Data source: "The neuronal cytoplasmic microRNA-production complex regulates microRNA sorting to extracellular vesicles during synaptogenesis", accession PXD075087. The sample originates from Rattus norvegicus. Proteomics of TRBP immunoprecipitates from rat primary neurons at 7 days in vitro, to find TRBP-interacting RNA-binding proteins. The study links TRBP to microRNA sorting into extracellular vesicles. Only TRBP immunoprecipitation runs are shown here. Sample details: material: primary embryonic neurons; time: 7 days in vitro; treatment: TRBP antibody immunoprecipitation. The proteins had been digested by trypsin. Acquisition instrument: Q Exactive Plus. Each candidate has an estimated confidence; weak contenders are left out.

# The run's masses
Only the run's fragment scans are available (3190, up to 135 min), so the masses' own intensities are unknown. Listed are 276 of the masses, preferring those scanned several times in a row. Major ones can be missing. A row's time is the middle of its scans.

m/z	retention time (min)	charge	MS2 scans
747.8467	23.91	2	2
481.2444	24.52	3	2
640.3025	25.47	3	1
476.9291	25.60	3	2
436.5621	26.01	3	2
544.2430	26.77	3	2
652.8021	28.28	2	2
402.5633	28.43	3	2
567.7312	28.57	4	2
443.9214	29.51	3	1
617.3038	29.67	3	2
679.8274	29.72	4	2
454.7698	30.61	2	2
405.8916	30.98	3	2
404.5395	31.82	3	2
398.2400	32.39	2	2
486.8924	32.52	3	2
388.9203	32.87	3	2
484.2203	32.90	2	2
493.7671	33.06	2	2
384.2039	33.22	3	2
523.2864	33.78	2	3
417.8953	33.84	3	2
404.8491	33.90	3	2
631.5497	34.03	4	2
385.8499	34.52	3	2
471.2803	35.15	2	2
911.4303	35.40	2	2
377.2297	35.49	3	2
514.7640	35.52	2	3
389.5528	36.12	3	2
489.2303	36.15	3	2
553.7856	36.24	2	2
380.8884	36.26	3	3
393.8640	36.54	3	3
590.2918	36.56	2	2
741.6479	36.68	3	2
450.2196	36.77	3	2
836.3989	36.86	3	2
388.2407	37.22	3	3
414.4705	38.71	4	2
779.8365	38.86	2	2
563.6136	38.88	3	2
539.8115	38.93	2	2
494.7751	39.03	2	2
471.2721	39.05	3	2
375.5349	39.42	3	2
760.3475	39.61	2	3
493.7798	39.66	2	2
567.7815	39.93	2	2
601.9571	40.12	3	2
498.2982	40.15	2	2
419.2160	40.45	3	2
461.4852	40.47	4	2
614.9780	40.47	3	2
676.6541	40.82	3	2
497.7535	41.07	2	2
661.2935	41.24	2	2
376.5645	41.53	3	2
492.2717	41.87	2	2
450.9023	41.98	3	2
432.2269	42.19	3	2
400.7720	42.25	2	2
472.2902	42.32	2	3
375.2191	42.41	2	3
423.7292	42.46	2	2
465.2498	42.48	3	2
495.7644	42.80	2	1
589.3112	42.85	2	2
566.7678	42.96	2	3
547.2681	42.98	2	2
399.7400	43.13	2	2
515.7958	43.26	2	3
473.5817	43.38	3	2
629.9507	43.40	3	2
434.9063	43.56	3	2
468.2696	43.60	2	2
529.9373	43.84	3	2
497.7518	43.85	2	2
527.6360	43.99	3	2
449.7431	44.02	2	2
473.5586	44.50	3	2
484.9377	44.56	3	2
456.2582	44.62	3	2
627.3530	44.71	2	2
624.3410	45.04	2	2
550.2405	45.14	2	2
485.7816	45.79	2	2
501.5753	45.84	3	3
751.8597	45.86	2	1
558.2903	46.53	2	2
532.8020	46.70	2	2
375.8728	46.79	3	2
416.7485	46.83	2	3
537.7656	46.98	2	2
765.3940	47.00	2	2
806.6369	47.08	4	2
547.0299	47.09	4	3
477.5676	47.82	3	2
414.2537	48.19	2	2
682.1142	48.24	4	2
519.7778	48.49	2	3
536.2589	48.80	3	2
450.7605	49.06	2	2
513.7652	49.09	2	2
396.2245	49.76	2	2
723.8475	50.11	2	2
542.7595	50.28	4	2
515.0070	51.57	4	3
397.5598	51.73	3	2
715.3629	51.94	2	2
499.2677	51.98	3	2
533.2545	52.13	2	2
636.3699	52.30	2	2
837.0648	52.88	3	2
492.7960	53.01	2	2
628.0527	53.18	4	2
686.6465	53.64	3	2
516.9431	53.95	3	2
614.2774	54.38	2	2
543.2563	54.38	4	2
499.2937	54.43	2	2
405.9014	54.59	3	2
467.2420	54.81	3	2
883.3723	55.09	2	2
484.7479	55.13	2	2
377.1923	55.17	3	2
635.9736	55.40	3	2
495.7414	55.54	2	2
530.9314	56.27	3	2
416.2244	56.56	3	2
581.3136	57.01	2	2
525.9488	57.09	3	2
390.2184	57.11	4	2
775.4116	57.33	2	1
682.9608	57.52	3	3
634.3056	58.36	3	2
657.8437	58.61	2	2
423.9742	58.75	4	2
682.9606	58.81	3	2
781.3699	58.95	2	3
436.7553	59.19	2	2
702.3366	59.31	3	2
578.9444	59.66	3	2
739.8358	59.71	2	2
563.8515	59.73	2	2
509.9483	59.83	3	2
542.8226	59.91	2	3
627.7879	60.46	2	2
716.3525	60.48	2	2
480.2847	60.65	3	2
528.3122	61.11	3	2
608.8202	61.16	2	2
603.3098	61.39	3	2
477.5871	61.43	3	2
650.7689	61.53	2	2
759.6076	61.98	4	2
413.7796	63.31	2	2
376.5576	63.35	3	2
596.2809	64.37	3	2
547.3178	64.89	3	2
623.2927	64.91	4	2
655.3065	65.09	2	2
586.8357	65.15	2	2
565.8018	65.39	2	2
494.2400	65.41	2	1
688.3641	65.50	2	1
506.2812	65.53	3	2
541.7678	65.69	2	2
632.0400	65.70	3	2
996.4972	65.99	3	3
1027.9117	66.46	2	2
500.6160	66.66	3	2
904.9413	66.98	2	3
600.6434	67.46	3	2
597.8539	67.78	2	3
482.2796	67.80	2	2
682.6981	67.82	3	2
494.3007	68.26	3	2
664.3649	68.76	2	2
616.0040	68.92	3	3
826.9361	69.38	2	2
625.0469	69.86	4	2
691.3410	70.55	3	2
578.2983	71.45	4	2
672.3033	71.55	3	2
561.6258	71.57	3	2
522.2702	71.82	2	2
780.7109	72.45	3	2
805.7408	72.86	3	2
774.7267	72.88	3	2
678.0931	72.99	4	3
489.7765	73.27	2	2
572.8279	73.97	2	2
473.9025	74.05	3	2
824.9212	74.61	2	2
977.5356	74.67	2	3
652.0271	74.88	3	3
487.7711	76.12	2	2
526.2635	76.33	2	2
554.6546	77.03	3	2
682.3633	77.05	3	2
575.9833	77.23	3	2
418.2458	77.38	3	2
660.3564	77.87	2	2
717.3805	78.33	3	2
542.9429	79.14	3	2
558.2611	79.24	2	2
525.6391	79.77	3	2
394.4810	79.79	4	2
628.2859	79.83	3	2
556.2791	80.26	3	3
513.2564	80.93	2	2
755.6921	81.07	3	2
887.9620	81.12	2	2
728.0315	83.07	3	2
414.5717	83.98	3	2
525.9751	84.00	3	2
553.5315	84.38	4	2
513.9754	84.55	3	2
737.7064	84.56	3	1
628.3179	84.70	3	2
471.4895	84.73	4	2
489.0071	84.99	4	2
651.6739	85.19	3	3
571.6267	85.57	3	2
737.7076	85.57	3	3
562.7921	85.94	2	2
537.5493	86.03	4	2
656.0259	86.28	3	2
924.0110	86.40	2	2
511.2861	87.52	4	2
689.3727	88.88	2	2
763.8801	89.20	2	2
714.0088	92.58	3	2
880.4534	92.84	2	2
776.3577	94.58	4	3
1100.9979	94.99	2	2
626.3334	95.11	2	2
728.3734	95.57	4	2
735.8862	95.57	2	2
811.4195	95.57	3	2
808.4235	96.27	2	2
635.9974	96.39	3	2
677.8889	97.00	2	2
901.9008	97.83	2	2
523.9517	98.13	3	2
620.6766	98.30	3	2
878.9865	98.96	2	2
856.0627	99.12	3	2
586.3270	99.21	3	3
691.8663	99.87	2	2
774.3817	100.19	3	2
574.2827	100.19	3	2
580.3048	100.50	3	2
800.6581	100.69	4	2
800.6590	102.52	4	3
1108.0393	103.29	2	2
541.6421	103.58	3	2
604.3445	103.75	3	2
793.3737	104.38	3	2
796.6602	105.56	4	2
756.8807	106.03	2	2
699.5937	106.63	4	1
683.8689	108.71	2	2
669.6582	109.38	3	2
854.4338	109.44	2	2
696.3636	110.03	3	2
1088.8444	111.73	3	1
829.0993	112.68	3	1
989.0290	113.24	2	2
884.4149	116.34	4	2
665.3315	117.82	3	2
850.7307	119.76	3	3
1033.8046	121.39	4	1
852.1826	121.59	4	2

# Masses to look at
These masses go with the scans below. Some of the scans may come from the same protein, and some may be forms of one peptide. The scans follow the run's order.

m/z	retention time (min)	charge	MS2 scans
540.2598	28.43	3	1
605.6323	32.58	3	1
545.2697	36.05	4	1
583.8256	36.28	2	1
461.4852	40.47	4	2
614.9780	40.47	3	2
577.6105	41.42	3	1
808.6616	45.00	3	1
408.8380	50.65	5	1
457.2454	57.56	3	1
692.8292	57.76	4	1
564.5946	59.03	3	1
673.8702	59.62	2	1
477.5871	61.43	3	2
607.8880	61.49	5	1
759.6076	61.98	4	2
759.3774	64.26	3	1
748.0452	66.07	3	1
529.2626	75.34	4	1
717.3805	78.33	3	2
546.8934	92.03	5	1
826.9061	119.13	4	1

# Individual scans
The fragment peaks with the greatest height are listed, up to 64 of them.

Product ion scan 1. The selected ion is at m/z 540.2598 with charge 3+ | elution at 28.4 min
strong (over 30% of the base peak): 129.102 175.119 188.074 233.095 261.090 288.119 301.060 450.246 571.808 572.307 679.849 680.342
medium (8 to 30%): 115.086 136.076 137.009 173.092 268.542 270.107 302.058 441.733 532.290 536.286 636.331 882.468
Proposed sequence: MESEAATPGGRPPYR 0.99
Protein: Signal-induced proliferation-associated 1 like 3 (Sipa1l3, F1LYG2)
Fragment ions:
y13++	679.849
y1+	175.119
a2+	233.095
y11++ isotope	572.307
y8++	450.246
y11++	571.808
b2+	261.090
int. SEA	288.119
y4+	532.290
Y immonium	136.076
y8-NH3++	441.733
y12++	636.331
y10++	536.286
y8-NH3+	882.468
int. SEA-H2O	270.107
int. AT	173.092

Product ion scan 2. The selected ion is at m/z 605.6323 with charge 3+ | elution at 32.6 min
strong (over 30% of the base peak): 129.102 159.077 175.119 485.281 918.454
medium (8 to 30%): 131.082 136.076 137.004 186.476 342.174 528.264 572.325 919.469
Proposed sequence: TGAGMITQHSSTASPVNR 0.90
Protein: SAFB-like transcription modulator (Sltm, A0A0G2K904)
Fragment ions:
b2+	159.077
y9+	918.454
y4+	485.281
y1+	175.119
a2+	131.082
y10++	528.264

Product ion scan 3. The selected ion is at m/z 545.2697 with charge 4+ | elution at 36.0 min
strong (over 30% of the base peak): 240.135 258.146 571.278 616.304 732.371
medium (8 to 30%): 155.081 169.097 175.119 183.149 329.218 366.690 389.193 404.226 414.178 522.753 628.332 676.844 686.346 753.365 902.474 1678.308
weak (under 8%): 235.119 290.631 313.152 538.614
Proposed sequence: MQGPPSQTPLPGPHHPDQTR 0.90
Protein: E3 ubiquitin-protein ligase Hakai (Cbll1, D3ZS02)
Fragment ions:
y10++	571.278
y5+	616.304
y1+	175.119
y6+	753.365
y3+	404.226
y9++	522.753
b4+	414.178
int. PGPH	389.193
int. PSQ	313.152

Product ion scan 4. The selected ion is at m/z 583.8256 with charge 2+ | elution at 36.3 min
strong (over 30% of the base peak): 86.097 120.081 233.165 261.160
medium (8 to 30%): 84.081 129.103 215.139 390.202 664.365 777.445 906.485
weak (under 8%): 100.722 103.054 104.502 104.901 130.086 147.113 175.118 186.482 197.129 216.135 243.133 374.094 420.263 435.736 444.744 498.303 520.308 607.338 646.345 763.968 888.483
Proposed sequence: FIEIGSGTSKK 0.99
Protein: RISC-loading complex subunit TARBP2 (Tarbp2, Q3SWU0)
Fragment ions:
a2+	233.165
F immonium	120.081
L/I immonium	86.097
b2+	261.160
y7+	664.365
y1-H2O+	129.103
y9+	906.485
y8+	777.445
K-NH3 immonium	84.081
b3+	390.202
int. IE-CO	215.139
int. IE	243.133
y9-H2O+	888.483
y1+	147.113
y6+	607.338
int. SK	216.135
y9-H2O++	444.744
y5+	520.308
y7-H2O+	646.345
y1-NH3+	130.086

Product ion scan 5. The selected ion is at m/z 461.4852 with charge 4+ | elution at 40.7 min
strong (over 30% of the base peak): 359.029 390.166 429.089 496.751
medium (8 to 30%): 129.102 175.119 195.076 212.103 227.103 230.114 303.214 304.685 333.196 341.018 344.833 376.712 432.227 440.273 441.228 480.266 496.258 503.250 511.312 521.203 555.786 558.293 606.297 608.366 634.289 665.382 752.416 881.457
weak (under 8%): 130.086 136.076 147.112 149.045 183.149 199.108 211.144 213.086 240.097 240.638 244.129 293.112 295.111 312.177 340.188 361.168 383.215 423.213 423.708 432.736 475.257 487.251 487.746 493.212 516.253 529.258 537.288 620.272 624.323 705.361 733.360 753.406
Proposed sequence: LPEYMVTQESGPAHRK 0.99
Protein: RISC-loading complex subunit TARBP2 (Tarbp2, Q3SWU0)
Fragment ions:
int. PEY	390.166
y9-NH3++	496.751
y7++	376.712
y8-H2O++	432.227
y5++	304.685
y7+	752.416
y3+	440.273
y6++	333.196
b5+	634.289
y6+	665.382
y9-H2O++	496.258
a5+	606.297
y2+	303.214
int. PEYM	521.203
b4+	503.250
y1-H2O+	129.102
y8++	441.228
y10++	555.786
y5+	608.366
y4+	511.312
y8+	881.457
a4+	475.257
b3+	340.188
int. PEYMV	620.272
y1+	147.112
b6+	733.360
y1-NH3+	130.086
Y immonium	136.076
b2+	211.144
a6+	705.361
a2+	183.149

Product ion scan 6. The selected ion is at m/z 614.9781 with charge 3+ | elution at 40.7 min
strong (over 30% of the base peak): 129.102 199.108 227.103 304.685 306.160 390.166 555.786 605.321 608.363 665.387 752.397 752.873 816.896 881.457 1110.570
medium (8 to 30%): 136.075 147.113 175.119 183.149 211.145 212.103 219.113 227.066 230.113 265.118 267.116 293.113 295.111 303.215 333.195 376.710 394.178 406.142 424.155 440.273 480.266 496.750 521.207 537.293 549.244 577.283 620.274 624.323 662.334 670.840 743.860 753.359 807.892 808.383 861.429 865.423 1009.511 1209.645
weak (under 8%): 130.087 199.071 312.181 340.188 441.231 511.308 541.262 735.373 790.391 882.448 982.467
The same neutral mass as scan 5, in a different charge state and at about the same time. Shared peaks include that scan's y5+, y5++, y6+, y6++, y7++, y8+, y8++ and y10++.
Proposed sequence: LPEYMVTQESGPAHRK 0.99
Protein: RISC-loading complex subunit TARBP2 (Tarbp2, Q3SWU0)
Fragment ions:
int. PE	227.103
int. PE-CO	199.108
int. PEY	390.166
y10++	555.786
y6+	665.387
y1-H2O+	129.102
y10+	1110.570
y8+	881.457
y14++	816.896
y5+	608.363
y11++	605.321
y5++	304.685
a2+	183.149
y15+++	577.283
y12++	670.840
y7++	376.710
y2+	303.215
int. TQ	230.113
b2+	211.145
int. YM	295.111
int. EY	293.113
int. PEYM	521.207
y15++	865.423
int. YM-CO	267.116
y3+	440.273
int. EYM-H2O	406.142
int. PEYMV	620.274
y9+	1009.511
y13-NH3++	743.860
y12-NH3++	662.334
y14-H2O++	807.892
y9-NH3++	496.750
y14-NH3++	808.383
y6++	333.195
int. TQ-H2O	212.103
int. EYM	424.155
y1+	147.113
int. YMV	394.178
Y immonium	136.075
int. EY-CO	265.118
y11+	1209.645
y4+	511.308
y1-NH3+	130.087
b3+	340.188
y8++	441.231

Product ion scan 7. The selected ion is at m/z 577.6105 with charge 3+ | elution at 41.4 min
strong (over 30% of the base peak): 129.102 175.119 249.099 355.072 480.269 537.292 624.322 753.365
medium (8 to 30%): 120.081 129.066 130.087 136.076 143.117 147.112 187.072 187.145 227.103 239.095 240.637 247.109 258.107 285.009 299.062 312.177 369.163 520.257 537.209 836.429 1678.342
Proposed sequence: LPEYM[Oxidation]VTQESGPAHR 0.90
Protein: RISC-loading complex subunit TARBP2 (Tarbp2, Q3SWU0)
Fragment ions:
y1+	175.119
y6+	624.322
y7+	753.365
y5+	537.292
y4+	480.269
y4++	240.637
y2+	312.177
Y immonium	136.076

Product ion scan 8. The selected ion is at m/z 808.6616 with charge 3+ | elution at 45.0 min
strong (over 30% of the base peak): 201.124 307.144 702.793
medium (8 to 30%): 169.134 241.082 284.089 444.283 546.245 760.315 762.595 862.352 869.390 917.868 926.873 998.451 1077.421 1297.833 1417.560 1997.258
Proposed sequence: AAQGDEEGFDYNEEQRYDC[Carbamidomethyl]K 0.90
Protein: E3 ubiquitin-protein ligase Hakai (Cbll1, D3ZS02)
Fragment ions:
y2+	307.144
y10++	702.793
y17++	1077.421
y13++	862.352
y14-H2O++	917.868
y6+	869.390
y14++	926.873
y11++	760.315

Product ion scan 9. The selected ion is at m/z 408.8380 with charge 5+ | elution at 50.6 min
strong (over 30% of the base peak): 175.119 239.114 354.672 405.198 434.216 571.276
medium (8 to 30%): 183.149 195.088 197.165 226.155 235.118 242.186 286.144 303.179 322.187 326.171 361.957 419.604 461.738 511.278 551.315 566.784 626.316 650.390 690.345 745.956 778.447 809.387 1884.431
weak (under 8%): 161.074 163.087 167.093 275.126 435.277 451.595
Proposed sequence: LKPKPIDVQVITHHMQR 0.55; alternatively IKPKPVEVQVITHHMQR 0.35
Protein: Actin-related protein 3 (Actr3, Q4V7C7), if the peptide is right
Fragment ions (first sequence):
y4+	571.276
int. TH	239.114
y3+	434.216
y5++	354.672
y1+	175.119
y6++	405.198
b2+	242.186
int. PID	326.171
int. KP	226.155
y8++	511.278
int. PKPIDV	650.390
y2+	303.179
y4++	286.144
y7++	461.738
y9-NH3++	566.784
y6+	809.387
int. HH	275.126

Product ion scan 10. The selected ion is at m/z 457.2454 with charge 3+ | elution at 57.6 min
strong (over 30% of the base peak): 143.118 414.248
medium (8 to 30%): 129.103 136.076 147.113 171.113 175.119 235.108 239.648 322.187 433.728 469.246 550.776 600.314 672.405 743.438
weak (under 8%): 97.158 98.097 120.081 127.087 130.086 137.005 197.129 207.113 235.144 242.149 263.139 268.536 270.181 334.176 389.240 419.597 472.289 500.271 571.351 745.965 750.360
Proposed sequence: GIVYAVSSDRFR 0.99
Protein: RCG23159, isoform CRA_a (Dcx, A6KG86)
Fragment ions:
a2+	143.118
b2+	171.113
y9++	550.776
y10++	600.314
Y immonium	136.076
y8++	469.246
y3++	239.648
y1+	175.119
int. YA	235.108
y2+	322.187
y7++	433.728
int. YA-CO	207.113
int. VY-CO	235.144
int. VY	263.139
b3+	270.181
int. VYA	334.176
F immonium	120.081
y6-NH3+	750.360

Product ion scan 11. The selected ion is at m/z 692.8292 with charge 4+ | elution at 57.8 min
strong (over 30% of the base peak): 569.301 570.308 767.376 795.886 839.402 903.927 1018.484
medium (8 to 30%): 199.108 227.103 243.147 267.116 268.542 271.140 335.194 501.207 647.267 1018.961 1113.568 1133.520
Relative to scan 6, the neutral mass is about 925.38 Da heavier. Shifted by that mass, divided by the ion's charge: that scan's y5++ to 767.376 (y12++ here), y6++ to 795.886 (y13++ here), y7++ to 839.402 (y14++ here), y8++ to 903.927 (y15++ here), y10++ to 1018.484 (y17++ here).
Proposed sequence: LPEYMVTQESGPAHRKEFTMTC[Carbamidomethyl]R 0.90
Protein: RISC-loading complex subunit TARBP2 (Tarbp2, Q3SWU0)
Fragment ions:
y14++	839.402
y12++	767.376
y13++	795.886
y15++	903.927
y17++	1018.484
int. PE-CO	199.108
int. PE	227.103
y19++	1133.520

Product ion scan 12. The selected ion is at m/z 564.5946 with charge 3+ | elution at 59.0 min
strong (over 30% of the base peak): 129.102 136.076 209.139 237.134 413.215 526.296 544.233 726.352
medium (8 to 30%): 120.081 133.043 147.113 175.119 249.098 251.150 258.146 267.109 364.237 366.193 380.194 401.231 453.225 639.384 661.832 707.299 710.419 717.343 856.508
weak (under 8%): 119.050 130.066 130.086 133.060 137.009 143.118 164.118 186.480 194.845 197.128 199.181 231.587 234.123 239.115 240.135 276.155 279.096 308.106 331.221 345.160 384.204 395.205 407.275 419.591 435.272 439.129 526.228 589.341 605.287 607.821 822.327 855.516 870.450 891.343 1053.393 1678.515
Proposed sequence: HVFC[Carbamidomethyl]YDC[Carbamidomethyl]AILHEK 0.99
Protein: E3 ubiquitin-protein ligase Hakai (Cbll1, D3ZS02)
Fragment ions:
y1-H2O+	129.102
Y immonium	136.076
b2+	237.134
b4+	544.233
a2+	209.139
y3+	413.215
y4+	526.296
int. HE	267.109
F immonium	120.081
int. LH	251.150
C(cam) immonium	133.043
b3-H2O+	366.193
y5+	639.384
y2-H2O+	258.146
int. LHE	380.194
int. HE-H2O	249.098
y1+	147.113
y6+	710.419
b5+	707.299
int. ILH	364.237
y2+	276.155
y3-H2O+	395.205
b3+	384.204
y7+	870.450
b8+	1053.393
int. C[Carbamidomethyl]AI	345.160
b6+	822.327
y1-NH3+	130.086
int. C[Carbamidomethyl]YD	439.129
int. HE-CO	239.115
b4-H2O+	526.228
y2-NH3++	130.066
int. FC[Carbamidomethyl]	308.106
int. YD	279.096
int. AILH	435.272

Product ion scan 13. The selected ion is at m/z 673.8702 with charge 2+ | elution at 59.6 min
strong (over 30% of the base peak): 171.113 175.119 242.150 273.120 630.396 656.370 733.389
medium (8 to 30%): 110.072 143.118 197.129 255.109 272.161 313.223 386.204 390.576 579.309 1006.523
Proposed sequence: LGAVTATPGPTSFK 0.90
Protein: Zinc finger protein 512 (Zfp512, A0A8I6A0X6)
Fragment ions:
b3+	242.150
y7+	733.389
b2+	171.113
a2+	143.118
int. AVT	272.161
y10+	1006.523
y5+	579.309

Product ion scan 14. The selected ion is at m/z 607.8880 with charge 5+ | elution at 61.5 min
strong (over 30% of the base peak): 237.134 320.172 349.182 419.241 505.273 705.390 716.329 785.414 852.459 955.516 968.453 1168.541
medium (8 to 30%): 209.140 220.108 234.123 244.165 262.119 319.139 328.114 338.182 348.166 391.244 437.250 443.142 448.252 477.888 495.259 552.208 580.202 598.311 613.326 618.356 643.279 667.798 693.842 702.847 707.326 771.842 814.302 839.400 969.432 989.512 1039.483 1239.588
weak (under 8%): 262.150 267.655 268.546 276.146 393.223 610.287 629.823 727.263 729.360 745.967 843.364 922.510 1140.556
Proposed sequence: VHTVPLDARDGNEAEPDDDHFSIGVSSR 0.99
Protein: RISC-loading complex subunit TARBP2 (Tarbp2, Q3SWU0)
Fragment ions:
y13++	716.329
b2+	237.134
y5+	505.273
y7+	705.390
y8+	852.459
b3-H2O+	320.172
b4-H2O+	419.241
y3+	349.182
y14-H2O++	771.842
b3+	338.182
y9+	989.512
b4+	437.250
int. PDDD	443.142
y6+	618.356
b13-H2O++	693.842
int. PDDDH	580.202
b13++	702.847
y13-H2O++	707.326
y12++	667.798
a2+	209.140
y4+	448.252
int. PDD	328.114
y13+++	477.888
y9++	495.259
b14-H2O++	729.360
int. PDDDHF	727.263
y11++	610.287
b5++	267.655
y2+	262.150

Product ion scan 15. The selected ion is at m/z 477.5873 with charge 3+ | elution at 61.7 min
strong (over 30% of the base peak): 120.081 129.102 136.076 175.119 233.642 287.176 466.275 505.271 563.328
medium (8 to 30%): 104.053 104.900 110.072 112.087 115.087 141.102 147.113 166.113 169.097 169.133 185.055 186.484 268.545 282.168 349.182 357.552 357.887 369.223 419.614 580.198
Proposed sequence: APPAELSMAPPPPR 0.90
Protein: E3 ubiquitin-protein ligase Hakai (Cbll1, D3ZS02)
Fragment ions:
y1+	175.119
y4+	466.275
y5+	563.328
y4++	233.642
y5++	282.168
a2+	141.102
y3+	369.223
b2+	169.097
M immonium	104.053
R-NH3 immonium	112.087

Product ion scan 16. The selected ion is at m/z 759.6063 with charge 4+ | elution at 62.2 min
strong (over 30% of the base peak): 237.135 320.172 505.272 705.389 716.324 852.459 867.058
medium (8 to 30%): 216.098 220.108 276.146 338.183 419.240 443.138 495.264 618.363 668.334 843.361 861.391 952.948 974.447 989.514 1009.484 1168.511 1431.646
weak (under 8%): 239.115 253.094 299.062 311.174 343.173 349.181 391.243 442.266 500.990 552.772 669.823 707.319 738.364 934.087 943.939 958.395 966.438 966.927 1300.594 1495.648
The same neutral mass as scan 14, in a different charge state. Shared peaks include scan 14's y3+, y5+, y6+, y7+, y8+, y9+, y9++ and y13++.
Proposed sequence: VHTVPLDARDGNEAEPDDDHFSIGVSSR 0.90
Protein: RISC-loading complex subunit TARBP2 (Tarbp2, Q3SWU0)
Fragment ions:
b2+	237.135
y7+	705.389
y8+	852.459
y24+++	867.058
y13++	716.324
b3-H2O+	320.172
y5+	505.272
y13+	1431.646
b3+	338.183
int. PLDARD	668.334
y6+	618.363
y9+	989.514
int. PDDD	443.138
y9++	495.264
b4-H2O+	419.240
int. HT	239.115
y3+	349.181
y10++	552.772
b18++	966.438
y13-H2O++	707.319
b14++	738.364
int. DH	253.094
int. DAR	343.173

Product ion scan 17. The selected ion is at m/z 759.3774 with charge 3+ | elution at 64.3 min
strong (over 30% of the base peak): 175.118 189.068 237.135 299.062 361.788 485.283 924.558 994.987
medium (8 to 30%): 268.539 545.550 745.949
Proposed sequence: MGVSETSDETISDPTKLPVNR 0.90
Protein: C3H1-type domain-containing protein (Zc3h11a, A0ABK0LL44)
Fragment ions:
y8+	924.558
y4+	485.283
y1+	175.118
y18++	994.987
b2+	189.068

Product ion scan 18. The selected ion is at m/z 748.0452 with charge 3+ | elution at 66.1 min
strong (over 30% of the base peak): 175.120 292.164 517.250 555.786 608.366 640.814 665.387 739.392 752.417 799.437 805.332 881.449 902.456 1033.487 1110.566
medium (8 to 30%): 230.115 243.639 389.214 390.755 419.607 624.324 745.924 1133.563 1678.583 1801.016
Compared with scan 6, this peptide measures about 399.20 Da heavier. The peaks in common include scan 6's y5+, y6+, y8+, y10+ and y10++. Shifted by that mass: scan 6's b3+ to 739.392 (b6+ here).
Proposed sequence: GWRLPEYMVTQESGPAHRK 0.90
Protein: RISC-loading complex subunit TARBP2 (Tarbp2, Q3SWU0)
Fragment ions:
b8+	1033.487
y7+	752.417
y8+	881.449
b8++	517.250
b7+	902.456
y10+	1110.566
b6+	739.392
y5+	608.366
y6+	665.387
y10++	555.786
int. TQ	230.115

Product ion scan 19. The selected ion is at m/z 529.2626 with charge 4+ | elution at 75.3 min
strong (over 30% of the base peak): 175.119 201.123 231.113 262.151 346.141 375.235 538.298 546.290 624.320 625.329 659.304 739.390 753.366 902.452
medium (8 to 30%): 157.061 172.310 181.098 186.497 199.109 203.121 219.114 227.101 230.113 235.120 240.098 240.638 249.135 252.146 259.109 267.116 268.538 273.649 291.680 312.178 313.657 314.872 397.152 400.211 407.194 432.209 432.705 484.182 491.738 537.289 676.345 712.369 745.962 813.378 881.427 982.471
Compared with scan 18, the neutral mass is about 128.09 Da lighter. Shared peaks include that scan's b6+ and b7+. Shifted by that mass, divided by the ion's charge: scan 18's y6+ to 537.289 (y5+ here), y7+ to 624.320 (y6+ here), y8+ to 753.366 (y7+ here), y10+ to 982.471 (y9+ here), y10++ to 491.738 (y9++ here).
Proposed sequence: GWRLPEYMVTQESGPAHR 0.99
Protein: RISC-loading complex subunit TARBP2 (Tarbp2, Q3SWU0)
Fragment ions:
y1+	175.119
y6+	624.320
y7+	753.366
b6+	739.390
b7+	902.452
y9++	491.738
y8-NH3++	432.705
y5+	537.289
b3+	400.211
y8-H2O++	432.209
y9+	982.471
y8+	881.427
y4++	240.638
y2+	312.178

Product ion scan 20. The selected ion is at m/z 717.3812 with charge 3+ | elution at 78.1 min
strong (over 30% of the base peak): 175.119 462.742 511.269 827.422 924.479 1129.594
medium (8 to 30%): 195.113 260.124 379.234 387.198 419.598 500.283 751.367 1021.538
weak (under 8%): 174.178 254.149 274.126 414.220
Proposed sequence: ASLENVHPPIAPPPTEIPDR 0.90
Protein: E3 ubiquitin-protein ligase Hakai (Cbll1, D3ZS02)
Fragment ions:
y8++	462.742
y7+	827.422
y8+	924.479
b11+	1129.594
y1+	175.119
y9++	511.269
b7+	751.367
y3+	387.198
int. PP	195.113
y4+	500.283
int. PPIA	379.234
y9+	1021.538
y7++	414.220
b3-H2O+	254.149

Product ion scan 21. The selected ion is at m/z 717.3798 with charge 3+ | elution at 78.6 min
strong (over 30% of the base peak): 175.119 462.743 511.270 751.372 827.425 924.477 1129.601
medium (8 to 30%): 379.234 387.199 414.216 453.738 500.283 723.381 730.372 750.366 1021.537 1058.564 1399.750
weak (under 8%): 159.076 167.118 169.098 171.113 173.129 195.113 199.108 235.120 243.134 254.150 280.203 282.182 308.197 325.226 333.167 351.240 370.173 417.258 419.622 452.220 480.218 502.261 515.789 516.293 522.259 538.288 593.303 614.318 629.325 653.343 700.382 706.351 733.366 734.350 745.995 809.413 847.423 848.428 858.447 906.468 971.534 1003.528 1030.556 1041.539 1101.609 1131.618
Same precursor as scan 20. The peaks in common include scan 20's y3+, y4+, y7+, y7++, y8+, y8++, y9+ and y9++.
Proposed sequence: ASLENVHPPIAPPPTEIPDR 0.99
Protein: E3 ubiquitin-protein ligase Hakai (Cbll1, D3ZS02)
Fragment ions:
y8++	462.743
y7+	827.425
y9++	511.270
y8+	924.477
b11+	1129.601
b7+	751.372
y1+	175.119
y7++	414.216
y4+	500.283
int. PPIA	379.234
y9+	1021.537
y3+	387.199
y6+	730.372
b10+	1058.564
a7+	723.381
y13+	1399.750
y8-H2O++	453.738
y5+	629.325
b3-H2O+	254.150
int. PP	195.113
y13++	700.382
y3-NH3+	370.173
int. PPTEI	538.288
int. ENVH	480.218
b7-NH3+	734.350
int. AP	169.098
b8+	848.428
y7-H2O+	809.413
int. PP-CO	167.118
y8-H2O+	906.468
int. LE	243.134
a11+	1101.609
int. PT-CO	171.113
int. PPI	308.197
b2+	159.076
int. PT	199.108
int. HP	235.120
y9-H2O++	502.261
b7-H2O+	733.366
int. PPPTE	522.259
b6+	614.318
b10-NH3+	1041.539
y9-H2O+	1003.528
int. PIA	282.182

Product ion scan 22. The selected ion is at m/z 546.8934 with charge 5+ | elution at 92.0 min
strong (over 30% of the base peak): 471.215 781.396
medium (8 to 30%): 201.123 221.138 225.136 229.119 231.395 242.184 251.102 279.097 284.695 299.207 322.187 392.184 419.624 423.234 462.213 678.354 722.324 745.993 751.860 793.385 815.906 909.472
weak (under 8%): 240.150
Proposed sequence: IGKTPVYDLLKAEGQAHQPNFTFR 0.90
Protein: RISC-loading complex subunit TARBP2 (Tarbp2, Q3SWU0)
Fragment ions:
y6+	781.396
y13++	751.860
y14++	815.906
int. YDL	392.184
y3+	423.234
int. DL	229.119
int. DL-CO	201.123
int. YD-CO	251.102
y2+	322.187
int. YD	279.097
b3+	299.207
int. LK	242.184
b5-H2O++	240.150

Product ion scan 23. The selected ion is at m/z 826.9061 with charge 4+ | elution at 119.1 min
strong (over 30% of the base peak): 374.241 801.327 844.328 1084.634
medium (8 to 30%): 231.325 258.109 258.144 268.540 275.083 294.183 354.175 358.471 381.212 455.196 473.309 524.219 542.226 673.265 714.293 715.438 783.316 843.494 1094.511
Proposed sequence: SPPMEMQPPVSPQQSEC[Carbamidomethyl]NPVGALQELVVQK 0.90
Protein: RISC-loading complex subunit TARBP2 (Tarbp2, Q3SWU0)
Fragment ions:
b7+	801.327
y10+	1084.634
y3+	374.241
y4+	473.309
int. PPVS	381.212
b10+	1094.511
y6+	715.438
b6+	673.265
int. PQQ	354.175
int. PPMEMQ	714.293
int. PPV	294.183
y7+	843.494
b7-H2O+	783.316
int. PPME	455.196
b5+	542.226
b5-H2O+	524.219
int. C[Carbamidomethyl]N	275.083
int. QE	258.109
y2-NH3+	258.144

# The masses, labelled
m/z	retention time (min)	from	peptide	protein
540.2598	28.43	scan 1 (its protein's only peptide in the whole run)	MESEAATPGGRPPYR	Sipa1l3 (rests on one peptide)
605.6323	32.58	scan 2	TGAGMITQHSSTASPVNR	Sltm
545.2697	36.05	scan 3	MQGPPSQTPLPGPHHPDQTR	Cbll1
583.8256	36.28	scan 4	FIEIGSGTSKK	Tarbp2
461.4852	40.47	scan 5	LPEYMVTQESGPAHRK	Tarbp2
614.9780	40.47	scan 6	LPEYMVTQESGPAHRK	Tarbp2
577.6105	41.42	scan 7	LPEYM[Oxidation]VTQESGPAHR	Tarbp2
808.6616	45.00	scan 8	AAQGDEEGFDYNEEQRYDC[Carbamidomethyl]K	Cbll1
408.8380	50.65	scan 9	LKPKPIDVQVITHHMQR (uncertain)	Actr3, if the peptide is right
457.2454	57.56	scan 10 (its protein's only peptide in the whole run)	GIVYAVSSDRFR	Dcx (rests on one peptide)
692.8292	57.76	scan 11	LPEYMVTQESGPAHRKEFTMTC[Carbamidomethyl]R	Tarbp2
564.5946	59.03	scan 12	HVFC[Carbamidomethyl]YDC[Carbamidomethyl]AILHEK	Cbll1
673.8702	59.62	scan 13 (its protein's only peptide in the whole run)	LGAVTATPGPTSFK	Zfp512 (rests on one peptide)
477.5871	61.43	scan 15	APPAELSMAPPPPR	Cbll1
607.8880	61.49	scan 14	VHTVPLDARDGNEAEPDDDHFSIGVSSR	Tarbp2
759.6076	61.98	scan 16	VHTVPLDARDGNEAEPDDDHFSIGVSSR	Tarbp2
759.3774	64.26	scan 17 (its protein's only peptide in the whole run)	MGVSETSDETISDPTKLPVNR	Zc3h11a (rests on one peptide)
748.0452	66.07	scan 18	GWRLPEYMVTQESGPAHRK	Tarbp2
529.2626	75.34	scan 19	GWRLPEYMVTQESGPAHR	Tarbp2
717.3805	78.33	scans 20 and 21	ASLENVHPPIAPPPTEIPDR	Cbll1
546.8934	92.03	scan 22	IGKTPVYDLLKAEGQAHQPNFTFR	Tarbp2
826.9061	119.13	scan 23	SPPMEMQPPVSPQQSEC[Carbamidomethyl]NPVGALQELVVQK	Tarbp2

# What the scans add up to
- Scans 3, 8, 12, 15, 20 and 21: 5 peptides of E3 ubiquitin-protein ligase Hakai (Cbll1, D3ZS02). These scans cover residues 66-85, 138-150, 211-230, 273-286 and 477-496 of its 502 residues.
- Scans 4, 5, 6, 7, 11, 14, 16, 18, 19, 22 and 23: 9 peptides of RISC-loading complex subunit TARBP2 (Tarbp2, Q3SWU0). These scans cover residues 42-65, 141-196, 200-210 and 224-251 of its 365 residues.